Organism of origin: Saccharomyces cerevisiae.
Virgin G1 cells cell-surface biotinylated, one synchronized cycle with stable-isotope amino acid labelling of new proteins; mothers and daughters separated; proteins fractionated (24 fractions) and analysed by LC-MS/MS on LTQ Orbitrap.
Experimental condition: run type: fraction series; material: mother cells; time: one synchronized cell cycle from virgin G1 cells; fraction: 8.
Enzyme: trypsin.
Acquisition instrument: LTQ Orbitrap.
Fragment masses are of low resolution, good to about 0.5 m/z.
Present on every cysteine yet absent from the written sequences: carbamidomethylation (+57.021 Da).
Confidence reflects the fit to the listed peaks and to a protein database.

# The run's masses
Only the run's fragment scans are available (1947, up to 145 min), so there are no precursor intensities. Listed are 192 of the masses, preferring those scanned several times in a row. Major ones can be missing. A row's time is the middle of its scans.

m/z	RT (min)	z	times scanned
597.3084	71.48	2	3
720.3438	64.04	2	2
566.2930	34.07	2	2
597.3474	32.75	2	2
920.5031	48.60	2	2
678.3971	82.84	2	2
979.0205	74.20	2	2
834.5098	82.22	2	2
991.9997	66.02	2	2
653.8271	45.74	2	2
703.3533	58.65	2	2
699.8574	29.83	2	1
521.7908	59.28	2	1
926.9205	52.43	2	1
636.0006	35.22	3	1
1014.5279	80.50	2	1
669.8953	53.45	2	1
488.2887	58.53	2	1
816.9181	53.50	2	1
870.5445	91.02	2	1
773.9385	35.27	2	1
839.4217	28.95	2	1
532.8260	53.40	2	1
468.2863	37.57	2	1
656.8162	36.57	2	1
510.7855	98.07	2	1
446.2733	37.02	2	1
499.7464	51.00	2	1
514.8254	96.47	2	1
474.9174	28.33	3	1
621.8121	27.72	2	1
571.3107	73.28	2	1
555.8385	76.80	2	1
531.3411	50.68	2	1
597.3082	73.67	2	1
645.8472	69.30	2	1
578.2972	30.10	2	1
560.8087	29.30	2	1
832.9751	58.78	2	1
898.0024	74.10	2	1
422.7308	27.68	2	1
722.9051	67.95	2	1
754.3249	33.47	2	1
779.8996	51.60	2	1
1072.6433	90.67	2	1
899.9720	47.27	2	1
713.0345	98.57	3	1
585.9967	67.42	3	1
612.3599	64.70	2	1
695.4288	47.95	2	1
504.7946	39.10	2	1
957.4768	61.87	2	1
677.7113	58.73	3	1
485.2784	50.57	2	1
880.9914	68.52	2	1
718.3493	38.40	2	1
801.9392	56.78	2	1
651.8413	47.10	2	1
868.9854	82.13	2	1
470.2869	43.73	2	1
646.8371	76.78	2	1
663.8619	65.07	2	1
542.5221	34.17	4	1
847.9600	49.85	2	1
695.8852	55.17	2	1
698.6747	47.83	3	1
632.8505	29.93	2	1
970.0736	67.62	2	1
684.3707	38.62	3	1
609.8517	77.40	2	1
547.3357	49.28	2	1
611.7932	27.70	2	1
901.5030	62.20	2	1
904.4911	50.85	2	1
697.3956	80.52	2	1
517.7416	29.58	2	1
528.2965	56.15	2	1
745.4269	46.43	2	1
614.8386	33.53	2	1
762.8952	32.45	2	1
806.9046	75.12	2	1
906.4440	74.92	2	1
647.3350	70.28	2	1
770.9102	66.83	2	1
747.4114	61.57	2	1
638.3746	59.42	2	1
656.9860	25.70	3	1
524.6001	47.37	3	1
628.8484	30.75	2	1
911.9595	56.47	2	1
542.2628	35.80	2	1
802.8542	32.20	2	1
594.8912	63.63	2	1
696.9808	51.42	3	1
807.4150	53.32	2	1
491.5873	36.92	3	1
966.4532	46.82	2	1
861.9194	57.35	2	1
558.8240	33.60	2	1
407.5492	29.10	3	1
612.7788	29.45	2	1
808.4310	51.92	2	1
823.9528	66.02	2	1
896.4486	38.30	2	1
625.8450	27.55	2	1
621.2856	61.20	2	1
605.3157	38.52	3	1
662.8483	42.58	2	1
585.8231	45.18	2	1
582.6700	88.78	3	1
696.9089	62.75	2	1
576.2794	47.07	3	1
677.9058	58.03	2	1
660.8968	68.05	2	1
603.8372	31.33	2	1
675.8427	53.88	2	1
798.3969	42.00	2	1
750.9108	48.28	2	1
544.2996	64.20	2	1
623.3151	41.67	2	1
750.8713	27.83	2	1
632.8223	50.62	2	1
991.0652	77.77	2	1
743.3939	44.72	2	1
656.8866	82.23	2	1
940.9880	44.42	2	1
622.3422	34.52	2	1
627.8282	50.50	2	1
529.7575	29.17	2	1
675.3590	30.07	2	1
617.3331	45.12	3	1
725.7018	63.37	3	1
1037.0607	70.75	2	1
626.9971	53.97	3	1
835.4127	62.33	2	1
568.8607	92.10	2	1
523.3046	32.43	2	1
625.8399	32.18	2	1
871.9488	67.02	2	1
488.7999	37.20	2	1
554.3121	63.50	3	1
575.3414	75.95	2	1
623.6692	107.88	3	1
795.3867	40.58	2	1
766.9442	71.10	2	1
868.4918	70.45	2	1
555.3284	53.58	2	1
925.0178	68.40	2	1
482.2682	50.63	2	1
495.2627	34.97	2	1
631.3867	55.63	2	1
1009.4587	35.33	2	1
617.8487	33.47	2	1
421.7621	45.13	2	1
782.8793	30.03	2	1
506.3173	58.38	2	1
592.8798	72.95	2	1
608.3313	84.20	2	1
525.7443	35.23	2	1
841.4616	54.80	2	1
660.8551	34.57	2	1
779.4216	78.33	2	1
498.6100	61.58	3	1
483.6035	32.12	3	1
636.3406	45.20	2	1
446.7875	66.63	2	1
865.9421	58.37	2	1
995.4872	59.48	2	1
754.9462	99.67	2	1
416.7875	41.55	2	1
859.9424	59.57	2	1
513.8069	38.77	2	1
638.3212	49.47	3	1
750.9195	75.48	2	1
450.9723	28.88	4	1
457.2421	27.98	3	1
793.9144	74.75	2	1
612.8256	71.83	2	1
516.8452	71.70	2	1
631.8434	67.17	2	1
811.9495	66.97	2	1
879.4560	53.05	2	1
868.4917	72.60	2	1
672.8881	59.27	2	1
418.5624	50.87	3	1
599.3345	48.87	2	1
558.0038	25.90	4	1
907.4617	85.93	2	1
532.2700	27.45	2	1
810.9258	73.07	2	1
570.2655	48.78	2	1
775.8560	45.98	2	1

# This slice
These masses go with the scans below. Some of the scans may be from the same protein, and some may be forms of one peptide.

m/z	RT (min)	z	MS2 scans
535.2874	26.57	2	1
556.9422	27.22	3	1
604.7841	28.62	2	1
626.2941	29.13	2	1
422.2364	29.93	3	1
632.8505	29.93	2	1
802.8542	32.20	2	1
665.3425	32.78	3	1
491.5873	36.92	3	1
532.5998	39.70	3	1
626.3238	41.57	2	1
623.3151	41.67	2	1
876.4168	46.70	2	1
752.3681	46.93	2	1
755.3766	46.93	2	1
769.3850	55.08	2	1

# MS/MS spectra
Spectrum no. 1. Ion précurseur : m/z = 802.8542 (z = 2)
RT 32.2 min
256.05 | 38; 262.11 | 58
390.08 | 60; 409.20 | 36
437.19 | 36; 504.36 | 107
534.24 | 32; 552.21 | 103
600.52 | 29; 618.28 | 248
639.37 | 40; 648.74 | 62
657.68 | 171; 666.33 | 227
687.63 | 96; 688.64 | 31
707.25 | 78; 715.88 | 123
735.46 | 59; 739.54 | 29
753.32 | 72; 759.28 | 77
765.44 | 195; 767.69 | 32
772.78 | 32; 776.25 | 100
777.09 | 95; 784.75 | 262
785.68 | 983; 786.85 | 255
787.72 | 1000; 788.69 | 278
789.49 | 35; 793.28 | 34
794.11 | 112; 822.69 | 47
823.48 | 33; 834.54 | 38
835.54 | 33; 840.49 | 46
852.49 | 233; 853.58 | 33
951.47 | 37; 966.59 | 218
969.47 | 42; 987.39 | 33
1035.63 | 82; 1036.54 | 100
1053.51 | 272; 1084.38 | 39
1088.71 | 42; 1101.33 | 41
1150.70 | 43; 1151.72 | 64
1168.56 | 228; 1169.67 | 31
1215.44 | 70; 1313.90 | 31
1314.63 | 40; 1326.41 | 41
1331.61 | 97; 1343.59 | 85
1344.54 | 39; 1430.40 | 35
Candidate sequences: {"SSVYDSNSFNNGASR": "99%"}
Protein: Phosphatidylinositol 4-kinase PIK1 (PIK1, P39104)
Peak annotations: 262.11 (y2); 504.36 (y5); 618.28 (y6); 765.44 (y7); 852.49 (y8); 966.59 (y9); 1053.51 (y10); 1168.56 (y11); 1331.61 (y12); 666.33 (y12^2); 715.88 (y13^2); 437.19 (b4); 552.21 (b5); 639.37 (b6); 753.32 (b7); 840.49 (b8); 987.39 (b9); 1215.44 (b11); 1343.59 (b13); 834.54 (y8-18); 1036.54 (y10-17); 1314.63 (y12-17); 534.24 (b5-18); 735.46 (b7-18); 969.47 (b9-18); 1084.38 (b10-17); 409.20 (a4); 794.11 (precursor-18^2); 853.58 (y8 13C); 1169.67 (y11 13C); 1344.54 (b13 13C)

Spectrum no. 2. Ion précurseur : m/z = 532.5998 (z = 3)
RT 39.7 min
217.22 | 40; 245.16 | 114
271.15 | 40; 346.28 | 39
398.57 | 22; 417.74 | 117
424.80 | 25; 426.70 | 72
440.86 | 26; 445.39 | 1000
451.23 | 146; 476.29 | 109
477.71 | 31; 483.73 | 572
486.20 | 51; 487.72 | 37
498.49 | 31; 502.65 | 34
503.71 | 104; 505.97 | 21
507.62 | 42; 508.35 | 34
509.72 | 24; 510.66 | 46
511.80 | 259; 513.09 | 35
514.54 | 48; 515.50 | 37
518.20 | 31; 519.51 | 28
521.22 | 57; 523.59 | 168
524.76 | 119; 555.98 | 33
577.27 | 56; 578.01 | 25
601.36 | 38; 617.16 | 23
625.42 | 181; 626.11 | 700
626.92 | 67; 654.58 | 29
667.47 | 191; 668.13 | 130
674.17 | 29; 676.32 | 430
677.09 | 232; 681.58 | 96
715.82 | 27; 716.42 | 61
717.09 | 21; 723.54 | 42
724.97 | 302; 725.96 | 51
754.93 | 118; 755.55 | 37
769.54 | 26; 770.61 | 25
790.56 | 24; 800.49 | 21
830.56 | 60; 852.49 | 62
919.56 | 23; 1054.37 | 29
Candidate sequences: {"MLVPMHNSPTAANGR": "85%"}
Protein: Uncharacterized protein YOR316C-A (YOR316C-A, Q3E806)
Peak annotations: 346.28 (y3); 676.32 (y13^2); 451.23 (y13^3); 245.16 (b2); 626.11 (b12^2); 667.47 (y13-18^2); 445.39 (y13-18^3); 217.22 (a2)

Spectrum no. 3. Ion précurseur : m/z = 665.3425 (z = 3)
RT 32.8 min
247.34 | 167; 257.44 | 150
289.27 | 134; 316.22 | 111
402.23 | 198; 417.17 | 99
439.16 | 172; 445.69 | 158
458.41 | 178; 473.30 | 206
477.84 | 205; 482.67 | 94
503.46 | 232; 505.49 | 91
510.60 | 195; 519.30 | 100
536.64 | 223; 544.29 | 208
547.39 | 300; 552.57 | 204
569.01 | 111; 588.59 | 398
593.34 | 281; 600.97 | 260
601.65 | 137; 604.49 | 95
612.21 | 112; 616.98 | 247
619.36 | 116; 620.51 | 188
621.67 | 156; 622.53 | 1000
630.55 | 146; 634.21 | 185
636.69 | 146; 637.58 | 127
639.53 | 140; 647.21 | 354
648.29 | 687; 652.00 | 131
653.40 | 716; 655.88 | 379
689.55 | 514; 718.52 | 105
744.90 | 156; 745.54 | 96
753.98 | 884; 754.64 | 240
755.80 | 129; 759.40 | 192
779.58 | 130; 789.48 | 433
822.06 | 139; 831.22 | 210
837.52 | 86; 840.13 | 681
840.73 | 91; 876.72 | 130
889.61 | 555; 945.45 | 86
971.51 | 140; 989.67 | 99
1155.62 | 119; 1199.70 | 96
Candidate sequences: {"TDVTAETTAVEPHPHNLR(+6)": "99%"}
Protein: Vitamin H transporter (VHT1, P53241)
Peak annotations: 779.58 (y6); 588.59 (y10^2); 689.55 (y12^2); 753.98 (y13^2); 789.48 (y14^2); 840.13 (y15^2); 889.61 (y16^2); 316.22 (b3); 417.17 (b4); 718.52 (b7); 445.69 (b9^2); 989.67 (b10); 971.51 (b10-18)

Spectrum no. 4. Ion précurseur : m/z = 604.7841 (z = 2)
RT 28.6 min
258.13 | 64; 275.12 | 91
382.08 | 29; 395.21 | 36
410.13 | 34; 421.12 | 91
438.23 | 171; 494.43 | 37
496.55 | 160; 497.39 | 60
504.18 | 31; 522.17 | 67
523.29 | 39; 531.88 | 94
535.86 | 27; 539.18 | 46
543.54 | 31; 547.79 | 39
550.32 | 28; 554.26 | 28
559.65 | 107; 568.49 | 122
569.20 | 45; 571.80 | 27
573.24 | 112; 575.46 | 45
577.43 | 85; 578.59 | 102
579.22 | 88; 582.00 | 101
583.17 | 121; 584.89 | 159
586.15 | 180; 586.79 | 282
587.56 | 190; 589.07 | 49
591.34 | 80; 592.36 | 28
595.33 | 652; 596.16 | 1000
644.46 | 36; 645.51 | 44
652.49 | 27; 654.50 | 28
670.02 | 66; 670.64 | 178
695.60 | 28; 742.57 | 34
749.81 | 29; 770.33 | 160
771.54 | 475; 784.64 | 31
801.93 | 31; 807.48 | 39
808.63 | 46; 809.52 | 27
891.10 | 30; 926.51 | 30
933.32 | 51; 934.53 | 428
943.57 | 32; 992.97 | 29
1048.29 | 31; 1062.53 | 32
Candidate sequences: {"CNYTSSELTK(+6)": "99%"}
Protein: Glutamate 5-kinase (PRO1, P32264)
Peak annotations: 496.55 (y4); 670.64 (y6); 771.54 (y7); 934.53 (y8); 275.12 (b2); 438.23 (b3); 539.18 (b4); 652.49 (y6-18); 258.13 (b2-17); 421.12 (b3-17); 522.17 (b4-17); 410.13 (a3); 596.16 (precursor-18^2); 497.39 (y4 13C)

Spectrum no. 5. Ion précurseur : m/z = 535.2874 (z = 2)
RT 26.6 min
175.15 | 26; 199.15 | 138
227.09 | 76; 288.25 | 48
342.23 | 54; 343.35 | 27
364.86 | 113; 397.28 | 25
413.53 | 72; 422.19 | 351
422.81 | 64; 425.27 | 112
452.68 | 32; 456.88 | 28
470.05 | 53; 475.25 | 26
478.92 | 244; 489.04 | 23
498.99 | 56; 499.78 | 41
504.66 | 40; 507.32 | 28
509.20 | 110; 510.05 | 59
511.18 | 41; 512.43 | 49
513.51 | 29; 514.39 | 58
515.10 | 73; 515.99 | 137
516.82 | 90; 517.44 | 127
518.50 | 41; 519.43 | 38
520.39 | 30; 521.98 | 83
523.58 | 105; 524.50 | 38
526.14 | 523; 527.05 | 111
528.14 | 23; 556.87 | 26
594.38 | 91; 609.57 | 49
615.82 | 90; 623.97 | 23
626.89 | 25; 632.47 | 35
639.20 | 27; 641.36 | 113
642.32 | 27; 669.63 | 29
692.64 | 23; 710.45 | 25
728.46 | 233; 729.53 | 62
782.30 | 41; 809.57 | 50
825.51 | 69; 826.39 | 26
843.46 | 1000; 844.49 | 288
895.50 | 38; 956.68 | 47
Candidate sequences: {"IIDSTDHIR": "99%"}
Protein: Exosome complex protein LRP1 (LRP1, P38801)
Peak annotations: 175.15 (y1); 288.25 (y2); 425.27 (y3); 641.36 (y5); 728.46 (y6); 364.86 (y6^2); 843.46 (y7); 422.19 (y7^2); 478.92 (y8^2); 342.23 (b3); 782.30 (b7); 895.50 (b8); 710.45 (y6-18); 199.15 (a2); 526.14 (precursor-18^2); 642.32 (y5 13C); 729.53 (y6 13C); 844.49 (y7 13C)

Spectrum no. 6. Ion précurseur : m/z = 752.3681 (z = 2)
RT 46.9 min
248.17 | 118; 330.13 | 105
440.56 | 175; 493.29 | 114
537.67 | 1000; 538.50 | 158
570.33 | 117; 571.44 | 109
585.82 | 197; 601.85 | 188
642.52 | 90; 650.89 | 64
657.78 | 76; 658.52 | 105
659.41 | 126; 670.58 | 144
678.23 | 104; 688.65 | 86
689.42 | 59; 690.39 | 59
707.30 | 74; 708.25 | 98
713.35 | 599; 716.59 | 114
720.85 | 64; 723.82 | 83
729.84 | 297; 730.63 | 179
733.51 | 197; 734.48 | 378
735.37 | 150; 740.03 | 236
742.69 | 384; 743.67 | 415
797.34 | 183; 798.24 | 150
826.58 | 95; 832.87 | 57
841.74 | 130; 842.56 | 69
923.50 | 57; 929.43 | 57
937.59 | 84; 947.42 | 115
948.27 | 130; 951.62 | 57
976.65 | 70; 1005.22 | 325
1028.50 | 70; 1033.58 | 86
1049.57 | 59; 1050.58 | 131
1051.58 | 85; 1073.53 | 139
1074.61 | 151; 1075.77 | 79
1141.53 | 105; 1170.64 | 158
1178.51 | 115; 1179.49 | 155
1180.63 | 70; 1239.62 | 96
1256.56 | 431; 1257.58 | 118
Candidate sequences: {"WFSEQHNVLDTK": "99%"}
Protein: Signal peptidase complex subunit 2 (SPC2, Q04969)
Peak annotations: 248.17 (y2); 826.58 (y7); 1170.64 (y10); 585.82 (y10^2); 659.41 (y11^2); 678.23 (b5); 929.43 (b7); 1028.50 (b8); 1141.53 (b9); 1256.56 (b10); 797.34 (b6-18); 1239.62 (b10-17); 743.67 (precursor-18^2); 1257.58 (b10 13C)

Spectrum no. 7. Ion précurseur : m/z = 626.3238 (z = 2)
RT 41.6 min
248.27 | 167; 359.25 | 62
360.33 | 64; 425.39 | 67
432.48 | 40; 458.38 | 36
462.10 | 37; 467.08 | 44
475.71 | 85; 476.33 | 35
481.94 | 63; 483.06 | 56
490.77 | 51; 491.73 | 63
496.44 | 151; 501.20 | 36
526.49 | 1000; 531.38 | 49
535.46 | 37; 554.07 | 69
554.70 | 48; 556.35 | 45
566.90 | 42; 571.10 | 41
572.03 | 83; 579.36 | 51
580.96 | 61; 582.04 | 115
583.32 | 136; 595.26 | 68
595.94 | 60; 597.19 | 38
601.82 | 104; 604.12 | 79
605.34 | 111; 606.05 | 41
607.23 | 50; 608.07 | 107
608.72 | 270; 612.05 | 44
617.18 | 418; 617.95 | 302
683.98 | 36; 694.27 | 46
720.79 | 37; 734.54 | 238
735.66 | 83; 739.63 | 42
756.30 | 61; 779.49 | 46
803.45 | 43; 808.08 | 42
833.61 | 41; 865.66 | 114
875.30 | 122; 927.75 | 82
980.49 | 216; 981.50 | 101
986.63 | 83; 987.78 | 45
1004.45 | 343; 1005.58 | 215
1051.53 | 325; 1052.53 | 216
Candidate sequences: {"SIADMTHLETK(+6)": "98%"}
Protein: E3 ubiquitin-protein ligase BRE1 (BRE1, Q07457)
Peak annotations: 496.44 (y4); 734.54 (y6); 865.66 (y7); 980.49 (y8); 1051.53 (y9); 526.49 (y9^2); 756.30 (b7); 617.18 (precursor-18^2); 735.66 (y6 13C); 981.50 (y8 13C); 1052.53 (y9 13C)

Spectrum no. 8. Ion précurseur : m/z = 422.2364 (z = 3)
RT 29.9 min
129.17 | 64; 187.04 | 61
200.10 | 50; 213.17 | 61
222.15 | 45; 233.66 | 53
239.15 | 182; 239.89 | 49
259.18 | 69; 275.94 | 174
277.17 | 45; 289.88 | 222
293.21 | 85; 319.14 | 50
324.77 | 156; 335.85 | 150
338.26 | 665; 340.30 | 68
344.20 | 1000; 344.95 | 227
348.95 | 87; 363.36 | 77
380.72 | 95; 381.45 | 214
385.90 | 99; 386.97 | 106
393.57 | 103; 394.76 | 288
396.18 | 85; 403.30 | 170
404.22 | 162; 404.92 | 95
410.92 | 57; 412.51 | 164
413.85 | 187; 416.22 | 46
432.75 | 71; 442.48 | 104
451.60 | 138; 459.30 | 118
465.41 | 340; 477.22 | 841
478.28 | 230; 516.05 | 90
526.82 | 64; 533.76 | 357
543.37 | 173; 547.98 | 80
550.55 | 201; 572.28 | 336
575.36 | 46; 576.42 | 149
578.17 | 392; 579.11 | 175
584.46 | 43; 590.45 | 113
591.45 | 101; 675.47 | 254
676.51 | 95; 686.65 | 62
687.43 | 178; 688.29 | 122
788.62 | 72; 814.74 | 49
Candidate sequences: {"IVHDIPINSEK": "99%"}
Protein: ATP-dependent RNA helicase DBP7 (DBP7, P36120)
Peak annotations: 363.36 (y3); 477.22 (y4); 239.15 (y4^2); 590.45 (y5); 687.43 (y6); 344.20 (y6^2); 526.82 (y9^2); 576.42 (y10^2); 213.17 (b2); 465.41 (b4); 578.17 (b5); 289.88 (b5^2); 675.47 (b6); 338.26 (b6^2); 788.62 (b7); 394.76 (b7^2); 129.17 (y1-18); 259.18 (y2-17); 459.30 (y4-18); 385.90 (b7-18^2); 478.28 (y4 13C); 579.11 (b5 13C); 676.51 (b6 13C)

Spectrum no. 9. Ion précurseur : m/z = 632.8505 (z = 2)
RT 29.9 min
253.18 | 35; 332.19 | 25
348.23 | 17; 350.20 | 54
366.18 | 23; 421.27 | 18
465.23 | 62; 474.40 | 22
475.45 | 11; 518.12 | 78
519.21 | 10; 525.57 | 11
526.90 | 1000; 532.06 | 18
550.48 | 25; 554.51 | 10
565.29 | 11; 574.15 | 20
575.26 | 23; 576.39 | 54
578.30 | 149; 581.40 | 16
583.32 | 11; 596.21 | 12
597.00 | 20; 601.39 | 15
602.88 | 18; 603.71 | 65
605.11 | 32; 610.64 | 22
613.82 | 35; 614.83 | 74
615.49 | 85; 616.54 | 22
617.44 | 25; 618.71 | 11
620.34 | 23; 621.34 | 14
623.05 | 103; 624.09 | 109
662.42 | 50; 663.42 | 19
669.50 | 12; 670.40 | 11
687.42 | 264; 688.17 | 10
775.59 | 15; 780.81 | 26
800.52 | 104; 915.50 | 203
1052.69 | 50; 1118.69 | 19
Same neutral mass as scan 8, at another charge and at about the same time. Shared peaks include scan 8's b4, b5, y6, y9^2 and y10^2.
Candidate sequences: {"IVHDIPINSEK": "99%"}
Protein: ATP-dependent RNA helicase DBP7 (DBP7, P36120)
Peak annotations: 687.42 (y6); 800.52 (y7); 915.50 (y8); 1052.69 (y9); 526.90 (y9^2); 576.39 (y10^2); 350.20 (b3); 465.23 (b4); 578.30 (b5); 332.19 (b3-18); 624.09 (precursor-18^2)

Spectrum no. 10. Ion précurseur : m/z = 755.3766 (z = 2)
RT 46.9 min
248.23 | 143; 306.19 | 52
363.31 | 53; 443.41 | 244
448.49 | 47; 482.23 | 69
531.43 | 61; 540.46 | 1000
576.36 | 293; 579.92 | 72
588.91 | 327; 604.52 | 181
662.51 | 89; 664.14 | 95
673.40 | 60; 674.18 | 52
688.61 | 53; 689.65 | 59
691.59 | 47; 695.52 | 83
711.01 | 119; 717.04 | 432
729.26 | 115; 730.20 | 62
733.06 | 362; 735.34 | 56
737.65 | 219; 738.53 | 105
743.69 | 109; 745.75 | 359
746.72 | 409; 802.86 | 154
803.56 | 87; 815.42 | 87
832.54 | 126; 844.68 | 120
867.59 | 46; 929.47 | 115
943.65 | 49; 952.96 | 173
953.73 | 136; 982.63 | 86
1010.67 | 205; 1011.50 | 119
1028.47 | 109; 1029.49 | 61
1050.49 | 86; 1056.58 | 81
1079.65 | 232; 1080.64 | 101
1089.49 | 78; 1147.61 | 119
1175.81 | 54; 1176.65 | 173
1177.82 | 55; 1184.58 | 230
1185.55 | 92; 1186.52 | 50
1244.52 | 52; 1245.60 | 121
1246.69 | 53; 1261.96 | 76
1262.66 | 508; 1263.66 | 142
Compared with scan 6, this peptide measures about 6.02 Da heavier. Shared peaks include scan 6's b7 and b8. Shifted by that mass, divided by the ion's charge: that scan's y7 to 832.54, y10 to 1176.65, y10^2 to 588.91, y11^2 to 662.51.
Candidate sequences: {"WFSEQHNVLDTK(+6)": "99%"}
Protein: Signal peptidase complex subunit 2 (SPC2, Q04969)
Peak annotations: 482.23 (y4); 695.52 (y6); 832.54 (y7); 1089.49 (y9); 1176.65 (y10); 588.91 (y10^2); 662.51 (y11^2); 815.42 (b6); 929.47 (b7); 1028.47 (b8); 579.92 (y10-18^2); 306.19 (a2); 746.72 (precursor-18^2); 1029.49 (b8 13C); 1177.82 (y10 13C)

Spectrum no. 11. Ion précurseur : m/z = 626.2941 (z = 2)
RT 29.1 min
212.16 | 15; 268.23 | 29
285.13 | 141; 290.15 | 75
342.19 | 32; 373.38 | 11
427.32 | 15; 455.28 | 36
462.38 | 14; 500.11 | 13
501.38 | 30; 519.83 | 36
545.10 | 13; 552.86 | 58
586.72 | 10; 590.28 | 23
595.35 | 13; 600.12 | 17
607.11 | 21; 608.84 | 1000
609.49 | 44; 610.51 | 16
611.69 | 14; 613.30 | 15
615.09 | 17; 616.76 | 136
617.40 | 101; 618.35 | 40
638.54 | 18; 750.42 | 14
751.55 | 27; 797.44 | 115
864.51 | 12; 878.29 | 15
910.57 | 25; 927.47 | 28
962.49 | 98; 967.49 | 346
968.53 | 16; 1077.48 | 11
Candidate sequences: {"FHGIYTQDDR": "99%"}
Protein: Sulfite reductase [NADPH] subunit beta (MET5, P47169)
Peak annotations: 290.15 (y2); 797.44 (y6); 910.57 (y7); 967.49 (y8); 552.86 (y9^2); 285.13 (b2); 342.19 (b3); 455.28 (b4); 618.35 (b5); 962.49 (b8); 1077.48 (b9); 268.23 (b2-17); 590.28 (a5); 617.40 (precursor-18^2); 968.53 (y8 13C)

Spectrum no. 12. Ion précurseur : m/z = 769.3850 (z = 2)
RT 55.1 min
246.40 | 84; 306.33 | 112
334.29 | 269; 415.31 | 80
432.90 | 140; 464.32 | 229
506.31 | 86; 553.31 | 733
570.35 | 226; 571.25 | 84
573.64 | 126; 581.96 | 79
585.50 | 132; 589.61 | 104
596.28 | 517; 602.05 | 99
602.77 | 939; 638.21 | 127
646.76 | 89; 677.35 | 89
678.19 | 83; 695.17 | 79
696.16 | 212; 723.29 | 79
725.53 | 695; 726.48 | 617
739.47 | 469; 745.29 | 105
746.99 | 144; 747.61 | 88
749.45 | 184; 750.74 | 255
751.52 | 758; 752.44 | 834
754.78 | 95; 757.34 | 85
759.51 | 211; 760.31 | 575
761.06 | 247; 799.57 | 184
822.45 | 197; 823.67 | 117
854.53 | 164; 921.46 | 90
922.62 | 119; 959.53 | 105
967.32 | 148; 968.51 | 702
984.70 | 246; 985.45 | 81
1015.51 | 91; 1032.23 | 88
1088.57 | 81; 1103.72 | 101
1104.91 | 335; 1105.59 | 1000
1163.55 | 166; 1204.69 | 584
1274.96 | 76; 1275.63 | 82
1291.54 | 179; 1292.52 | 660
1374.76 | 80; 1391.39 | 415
Candidate sequences: {"FWVHNDNLMEVK(+6)": "99%"}
Protein: Vacuolar transporter chaperone complex subunit 2 (VTC2, P43585)
Peak annotations: 739.47 (y6); 854.53 (y7); 968.51 (y8); 1105.59 (y9); 553.31 (y9^2); 1204.69 (y10); 602.77 (y10^2); 696.16 (y11^2); 334.29 (b2); 570.35 (b4); 1088.57 (y9-17); 415.31 (b3-18); 306.33 (a2); 760.31 (precursor-18^2); 571.25 (b4 13C)

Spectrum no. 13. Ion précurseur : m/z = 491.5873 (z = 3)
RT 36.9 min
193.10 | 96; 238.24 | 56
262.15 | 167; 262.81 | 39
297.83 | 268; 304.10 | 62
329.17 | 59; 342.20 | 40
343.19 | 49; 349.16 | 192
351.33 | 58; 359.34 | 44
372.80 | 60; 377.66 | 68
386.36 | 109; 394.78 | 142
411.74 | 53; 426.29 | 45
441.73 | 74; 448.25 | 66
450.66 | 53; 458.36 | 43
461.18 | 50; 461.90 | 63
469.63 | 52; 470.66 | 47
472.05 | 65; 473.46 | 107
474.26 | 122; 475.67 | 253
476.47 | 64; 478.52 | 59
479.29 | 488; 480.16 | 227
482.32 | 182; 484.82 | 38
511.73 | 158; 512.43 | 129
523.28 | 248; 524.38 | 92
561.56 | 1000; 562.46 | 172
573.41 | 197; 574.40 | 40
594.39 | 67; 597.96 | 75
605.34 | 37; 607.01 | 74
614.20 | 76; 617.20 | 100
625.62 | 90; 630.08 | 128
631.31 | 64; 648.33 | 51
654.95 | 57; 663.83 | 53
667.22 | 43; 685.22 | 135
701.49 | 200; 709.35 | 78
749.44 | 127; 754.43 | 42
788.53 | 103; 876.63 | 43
Candidate sequences: {"MEHSSLSQDVLVK": "99%"}
Protein: Kelch repeat-containing protein 1 (KEL1, P38853)
Peak annotations: 359.34 (y3); 458.36 (y4); 573.41 (y5); 701.49 (y6); 351.33 (y6^2); 788.53 (y7); 394.78 (y7^2); 607.01 (y11^2); 685.22 (b6); 663.83 (b12^2); 574.40 (y5 13C)

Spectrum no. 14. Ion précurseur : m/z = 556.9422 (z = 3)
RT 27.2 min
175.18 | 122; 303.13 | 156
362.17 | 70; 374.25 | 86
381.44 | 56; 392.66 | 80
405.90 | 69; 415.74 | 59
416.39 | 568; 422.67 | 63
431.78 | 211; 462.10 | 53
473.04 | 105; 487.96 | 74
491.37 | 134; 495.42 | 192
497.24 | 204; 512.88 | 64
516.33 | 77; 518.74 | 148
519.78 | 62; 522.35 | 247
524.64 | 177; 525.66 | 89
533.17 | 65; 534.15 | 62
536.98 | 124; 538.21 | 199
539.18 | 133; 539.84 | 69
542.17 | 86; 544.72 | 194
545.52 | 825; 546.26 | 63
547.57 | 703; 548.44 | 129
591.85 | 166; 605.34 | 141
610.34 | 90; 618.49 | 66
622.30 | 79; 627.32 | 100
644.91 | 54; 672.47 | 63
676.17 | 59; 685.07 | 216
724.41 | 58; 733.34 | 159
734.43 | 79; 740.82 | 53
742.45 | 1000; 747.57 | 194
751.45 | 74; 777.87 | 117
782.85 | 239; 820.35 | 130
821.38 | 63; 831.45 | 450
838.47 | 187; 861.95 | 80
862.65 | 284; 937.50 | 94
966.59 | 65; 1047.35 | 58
Candidate sequences: {"NADDAHTIPESHLSR(+6)": "99%"}
Protein: Glycerol uptake/efflux facilitator protein (FPS1, P23900)
Peak annotations: 381.44 (y3); 605.34 (y5); 831.45 (y7); 473.04 (y8^2); 591.85 (y10^2); 627.32 (y11^2); 685.07 (y12^2); 742.45 (y13^2); 495.42 (y13^3); 777.87 (y14^2); 838.47 (b8); 644.91 (b12^2); 497.24 (b14^3); 618.49 (y11-18^2); 416.39 (y7^2 or b4)

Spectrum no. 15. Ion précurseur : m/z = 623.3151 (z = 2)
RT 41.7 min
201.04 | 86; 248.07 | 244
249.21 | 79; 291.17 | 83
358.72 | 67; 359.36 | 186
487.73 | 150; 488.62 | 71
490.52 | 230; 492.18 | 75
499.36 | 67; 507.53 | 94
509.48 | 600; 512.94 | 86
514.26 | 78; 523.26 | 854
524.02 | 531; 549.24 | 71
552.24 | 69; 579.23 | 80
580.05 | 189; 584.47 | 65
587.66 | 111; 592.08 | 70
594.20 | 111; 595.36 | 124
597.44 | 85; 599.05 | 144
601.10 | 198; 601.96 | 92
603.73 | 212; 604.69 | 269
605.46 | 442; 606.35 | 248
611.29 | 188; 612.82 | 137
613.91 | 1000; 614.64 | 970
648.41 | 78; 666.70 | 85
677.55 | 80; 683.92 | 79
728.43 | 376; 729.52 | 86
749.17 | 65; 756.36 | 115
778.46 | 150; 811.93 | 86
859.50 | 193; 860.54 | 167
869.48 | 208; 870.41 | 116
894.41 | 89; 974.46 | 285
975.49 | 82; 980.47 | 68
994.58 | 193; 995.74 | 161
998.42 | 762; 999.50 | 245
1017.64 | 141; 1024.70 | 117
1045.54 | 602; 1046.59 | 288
Against scan 7, this peptide measures about 6.02 Da lighter. Recurring here: that scan's b7. Shifted by that mass, divided by the ion's charge: scan 7's y6 to 728.43, y7 to 859.50, y8 to 974.46, y9 to 1045.54, y9^2 to 523.26.
Candidate sequences: {"SIADMTHLETK": "99%"}
Protein: E3 ubiquitin-protein ligase BRE1 (BRE1, Q07457)
Peak annotations: 248.07 (y2); 728.43 (y6); 859.50 (y7); 974.46 (y8); 487.73 (y8^2); 1045.54 (y9); 523.26 (y9^2); 580.05 (y10^2); 201.04 (b2); 756.36 (b7); 869.48 (b8); 998.42 (b9); 514.26 (y9-18^2); 980.47 (b9-18); 613.91 (precursor-18^2); 729.52 (y6 13C); 870.41 (b8 13C); 975.49 (y8 13C); 999.50 (b9 13C); 1046.59 (y9 13C)

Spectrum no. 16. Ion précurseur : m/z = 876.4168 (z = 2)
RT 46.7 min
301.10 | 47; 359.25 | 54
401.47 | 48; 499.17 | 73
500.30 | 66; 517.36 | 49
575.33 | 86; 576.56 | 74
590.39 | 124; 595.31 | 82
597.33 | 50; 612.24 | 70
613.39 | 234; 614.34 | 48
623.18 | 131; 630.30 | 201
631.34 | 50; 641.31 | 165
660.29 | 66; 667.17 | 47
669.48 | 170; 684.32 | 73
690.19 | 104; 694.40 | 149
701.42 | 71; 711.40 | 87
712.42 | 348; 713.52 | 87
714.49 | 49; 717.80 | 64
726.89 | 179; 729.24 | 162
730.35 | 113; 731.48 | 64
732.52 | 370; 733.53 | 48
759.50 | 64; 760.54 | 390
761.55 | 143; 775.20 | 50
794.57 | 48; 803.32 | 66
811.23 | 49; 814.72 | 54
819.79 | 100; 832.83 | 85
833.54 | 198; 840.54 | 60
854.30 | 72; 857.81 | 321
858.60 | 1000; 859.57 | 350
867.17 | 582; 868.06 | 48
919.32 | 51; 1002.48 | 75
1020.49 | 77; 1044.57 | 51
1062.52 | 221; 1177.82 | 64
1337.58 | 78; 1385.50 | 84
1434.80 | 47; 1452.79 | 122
Candidate sequences: {"IWDCDTQTPMHTLK(+6)": "99%"}
Protein: Ribosome assembly protein 4 (RSA4, P25382)
Peak annotations: 732.52 (y6); 833.54 (y7); 1062.52 (y9); 1177.82 (y10); 1337.58 (y11); 669.48 (y11^2); 1452.79 (y12); 726.89 (y12^2); 819.79 (y13^2); 575.33 (b4); 690.19 (b5); 919.32 (b7); 1020.49 (b8); 1385.50 (b11); 1044.57 (y9-18); 1434.80 (y12-18); 1002.48 (b8-18); 867.17 (precursor-18^2); 733.53 (y6 13C)

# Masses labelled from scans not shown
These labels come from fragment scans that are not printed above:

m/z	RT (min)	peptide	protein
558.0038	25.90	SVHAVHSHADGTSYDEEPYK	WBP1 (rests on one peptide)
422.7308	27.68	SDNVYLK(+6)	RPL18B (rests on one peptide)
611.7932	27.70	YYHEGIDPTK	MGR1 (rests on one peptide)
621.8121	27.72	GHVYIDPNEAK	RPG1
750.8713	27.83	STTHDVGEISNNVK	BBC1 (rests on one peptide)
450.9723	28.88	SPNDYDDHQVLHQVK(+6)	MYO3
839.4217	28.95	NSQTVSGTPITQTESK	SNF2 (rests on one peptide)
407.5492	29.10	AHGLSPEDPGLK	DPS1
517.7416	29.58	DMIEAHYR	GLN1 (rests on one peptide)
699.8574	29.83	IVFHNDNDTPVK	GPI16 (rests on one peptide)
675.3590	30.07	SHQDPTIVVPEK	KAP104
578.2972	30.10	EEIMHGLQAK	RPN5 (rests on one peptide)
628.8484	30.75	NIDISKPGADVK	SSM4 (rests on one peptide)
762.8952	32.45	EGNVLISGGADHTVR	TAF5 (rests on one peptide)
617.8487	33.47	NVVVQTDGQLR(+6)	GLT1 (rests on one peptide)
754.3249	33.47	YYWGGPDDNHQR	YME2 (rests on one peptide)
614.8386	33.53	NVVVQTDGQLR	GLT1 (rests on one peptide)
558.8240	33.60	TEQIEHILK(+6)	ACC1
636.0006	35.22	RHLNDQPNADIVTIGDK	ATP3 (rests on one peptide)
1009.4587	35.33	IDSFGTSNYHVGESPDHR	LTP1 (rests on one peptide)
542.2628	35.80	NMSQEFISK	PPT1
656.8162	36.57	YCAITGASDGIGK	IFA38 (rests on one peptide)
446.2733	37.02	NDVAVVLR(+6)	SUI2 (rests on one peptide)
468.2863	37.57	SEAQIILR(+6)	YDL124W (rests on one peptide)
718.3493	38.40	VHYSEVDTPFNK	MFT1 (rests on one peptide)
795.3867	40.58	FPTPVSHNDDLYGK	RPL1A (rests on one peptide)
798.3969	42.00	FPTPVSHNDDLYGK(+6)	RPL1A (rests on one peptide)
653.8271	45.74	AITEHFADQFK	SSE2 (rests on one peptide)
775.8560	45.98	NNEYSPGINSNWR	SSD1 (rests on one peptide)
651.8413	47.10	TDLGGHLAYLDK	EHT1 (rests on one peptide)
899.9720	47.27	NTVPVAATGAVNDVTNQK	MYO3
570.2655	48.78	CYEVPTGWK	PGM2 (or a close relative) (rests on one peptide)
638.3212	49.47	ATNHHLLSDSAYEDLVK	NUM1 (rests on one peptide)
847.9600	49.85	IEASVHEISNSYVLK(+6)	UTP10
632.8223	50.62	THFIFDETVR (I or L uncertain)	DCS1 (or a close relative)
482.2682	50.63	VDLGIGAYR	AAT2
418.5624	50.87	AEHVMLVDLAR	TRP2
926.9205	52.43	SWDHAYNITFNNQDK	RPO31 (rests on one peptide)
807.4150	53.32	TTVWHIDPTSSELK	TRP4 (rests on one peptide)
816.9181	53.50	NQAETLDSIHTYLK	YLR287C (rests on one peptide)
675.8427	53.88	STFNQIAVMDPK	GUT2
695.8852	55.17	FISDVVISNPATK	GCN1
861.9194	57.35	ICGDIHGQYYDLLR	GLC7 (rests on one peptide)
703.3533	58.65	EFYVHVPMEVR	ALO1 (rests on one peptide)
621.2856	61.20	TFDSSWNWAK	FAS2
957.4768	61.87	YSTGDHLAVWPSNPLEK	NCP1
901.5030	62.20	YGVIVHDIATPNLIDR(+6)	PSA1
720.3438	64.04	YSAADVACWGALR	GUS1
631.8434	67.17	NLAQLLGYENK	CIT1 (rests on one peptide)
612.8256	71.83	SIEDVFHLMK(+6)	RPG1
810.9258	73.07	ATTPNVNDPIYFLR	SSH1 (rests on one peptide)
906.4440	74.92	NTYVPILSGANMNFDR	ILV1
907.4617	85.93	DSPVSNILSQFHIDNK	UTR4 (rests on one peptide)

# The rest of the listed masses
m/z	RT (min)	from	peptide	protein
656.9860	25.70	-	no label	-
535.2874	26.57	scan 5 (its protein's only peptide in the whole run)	IIDSTDHIR	LRP1 (rests on one peptide)
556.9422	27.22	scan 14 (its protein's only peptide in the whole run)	NADDAHTIPESHLSR(+6)	FPS1 (rests on one peptide)
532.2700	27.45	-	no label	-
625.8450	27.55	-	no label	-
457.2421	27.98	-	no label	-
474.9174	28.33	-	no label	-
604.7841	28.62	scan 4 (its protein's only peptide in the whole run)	CNYTSSELTK(+6)	PRO1 (rests on one peptide)
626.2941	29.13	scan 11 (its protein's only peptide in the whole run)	FHGIYTQDDR	MET5 (rests on one peptide)
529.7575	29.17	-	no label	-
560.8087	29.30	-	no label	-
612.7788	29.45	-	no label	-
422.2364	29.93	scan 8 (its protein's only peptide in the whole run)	IVHDIPINSEK	DBP7 (rests on one peptide)
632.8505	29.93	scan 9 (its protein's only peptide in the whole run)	IVHDIPINSEK	DBP7 (rests on one peptide)
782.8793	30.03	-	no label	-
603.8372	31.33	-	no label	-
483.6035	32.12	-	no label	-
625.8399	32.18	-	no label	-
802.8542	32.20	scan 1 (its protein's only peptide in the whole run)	SSVYDSNSFNNGASR	PIK1 (rests on one peptide)
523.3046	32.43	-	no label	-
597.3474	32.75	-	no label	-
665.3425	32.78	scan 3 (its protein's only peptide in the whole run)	TDVTAETTAVEPHPHNLR(+6)	VHT1 (rests on one peptide)
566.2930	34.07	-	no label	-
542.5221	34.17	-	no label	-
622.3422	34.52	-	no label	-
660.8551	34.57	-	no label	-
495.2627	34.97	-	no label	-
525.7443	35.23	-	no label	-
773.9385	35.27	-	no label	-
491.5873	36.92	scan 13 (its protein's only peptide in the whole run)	MEHSSLSQDVLVK	KEL1 (rests on one peptide)
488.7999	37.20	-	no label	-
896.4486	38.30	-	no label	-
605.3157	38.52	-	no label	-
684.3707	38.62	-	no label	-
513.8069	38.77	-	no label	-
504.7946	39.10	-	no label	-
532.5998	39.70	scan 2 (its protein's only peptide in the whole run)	MLVPMHNSPTAANGR	YOR316C-A (rests on one peptide)
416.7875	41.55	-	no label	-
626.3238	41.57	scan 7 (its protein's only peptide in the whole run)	SIADMTHLETK(+6)	BRE1 (rests on one peptide)
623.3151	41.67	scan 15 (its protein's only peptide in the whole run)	SIADMTHLETK	BRE1 (rests on one peptide)
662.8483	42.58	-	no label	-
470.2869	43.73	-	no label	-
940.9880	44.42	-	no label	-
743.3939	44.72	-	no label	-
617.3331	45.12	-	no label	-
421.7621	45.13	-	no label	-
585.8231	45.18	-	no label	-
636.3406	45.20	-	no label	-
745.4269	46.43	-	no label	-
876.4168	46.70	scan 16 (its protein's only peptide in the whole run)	IWDCDTQTPMHTLK(+6)	RSA4 (rests on one peptide)
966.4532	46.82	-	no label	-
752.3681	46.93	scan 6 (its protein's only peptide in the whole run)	WFSEQHNVLDTK	SPC2 (rests on one peptide)
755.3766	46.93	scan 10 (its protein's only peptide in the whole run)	WFSEQHNVLDTK(+6)	SPC2 (rests on one peptide)
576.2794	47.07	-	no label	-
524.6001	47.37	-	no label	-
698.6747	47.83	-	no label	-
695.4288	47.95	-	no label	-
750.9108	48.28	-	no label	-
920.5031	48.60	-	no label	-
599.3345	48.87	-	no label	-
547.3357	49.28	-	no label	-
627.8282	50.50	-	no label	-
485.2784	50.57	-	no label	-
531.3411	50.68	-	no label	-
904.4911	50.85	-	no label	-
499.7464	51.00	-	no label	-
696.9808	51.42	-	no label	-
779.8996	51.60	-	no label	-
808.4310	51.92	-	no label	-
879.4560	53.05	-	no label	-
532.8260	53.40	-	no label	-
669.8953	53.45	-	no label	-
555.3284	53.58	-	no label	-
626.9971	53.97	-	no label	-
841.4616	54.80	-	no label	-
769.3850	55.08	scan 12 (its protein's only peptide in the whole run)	FWVHNDNLMEVK(+6)	VTC2 (rests on one peptide)
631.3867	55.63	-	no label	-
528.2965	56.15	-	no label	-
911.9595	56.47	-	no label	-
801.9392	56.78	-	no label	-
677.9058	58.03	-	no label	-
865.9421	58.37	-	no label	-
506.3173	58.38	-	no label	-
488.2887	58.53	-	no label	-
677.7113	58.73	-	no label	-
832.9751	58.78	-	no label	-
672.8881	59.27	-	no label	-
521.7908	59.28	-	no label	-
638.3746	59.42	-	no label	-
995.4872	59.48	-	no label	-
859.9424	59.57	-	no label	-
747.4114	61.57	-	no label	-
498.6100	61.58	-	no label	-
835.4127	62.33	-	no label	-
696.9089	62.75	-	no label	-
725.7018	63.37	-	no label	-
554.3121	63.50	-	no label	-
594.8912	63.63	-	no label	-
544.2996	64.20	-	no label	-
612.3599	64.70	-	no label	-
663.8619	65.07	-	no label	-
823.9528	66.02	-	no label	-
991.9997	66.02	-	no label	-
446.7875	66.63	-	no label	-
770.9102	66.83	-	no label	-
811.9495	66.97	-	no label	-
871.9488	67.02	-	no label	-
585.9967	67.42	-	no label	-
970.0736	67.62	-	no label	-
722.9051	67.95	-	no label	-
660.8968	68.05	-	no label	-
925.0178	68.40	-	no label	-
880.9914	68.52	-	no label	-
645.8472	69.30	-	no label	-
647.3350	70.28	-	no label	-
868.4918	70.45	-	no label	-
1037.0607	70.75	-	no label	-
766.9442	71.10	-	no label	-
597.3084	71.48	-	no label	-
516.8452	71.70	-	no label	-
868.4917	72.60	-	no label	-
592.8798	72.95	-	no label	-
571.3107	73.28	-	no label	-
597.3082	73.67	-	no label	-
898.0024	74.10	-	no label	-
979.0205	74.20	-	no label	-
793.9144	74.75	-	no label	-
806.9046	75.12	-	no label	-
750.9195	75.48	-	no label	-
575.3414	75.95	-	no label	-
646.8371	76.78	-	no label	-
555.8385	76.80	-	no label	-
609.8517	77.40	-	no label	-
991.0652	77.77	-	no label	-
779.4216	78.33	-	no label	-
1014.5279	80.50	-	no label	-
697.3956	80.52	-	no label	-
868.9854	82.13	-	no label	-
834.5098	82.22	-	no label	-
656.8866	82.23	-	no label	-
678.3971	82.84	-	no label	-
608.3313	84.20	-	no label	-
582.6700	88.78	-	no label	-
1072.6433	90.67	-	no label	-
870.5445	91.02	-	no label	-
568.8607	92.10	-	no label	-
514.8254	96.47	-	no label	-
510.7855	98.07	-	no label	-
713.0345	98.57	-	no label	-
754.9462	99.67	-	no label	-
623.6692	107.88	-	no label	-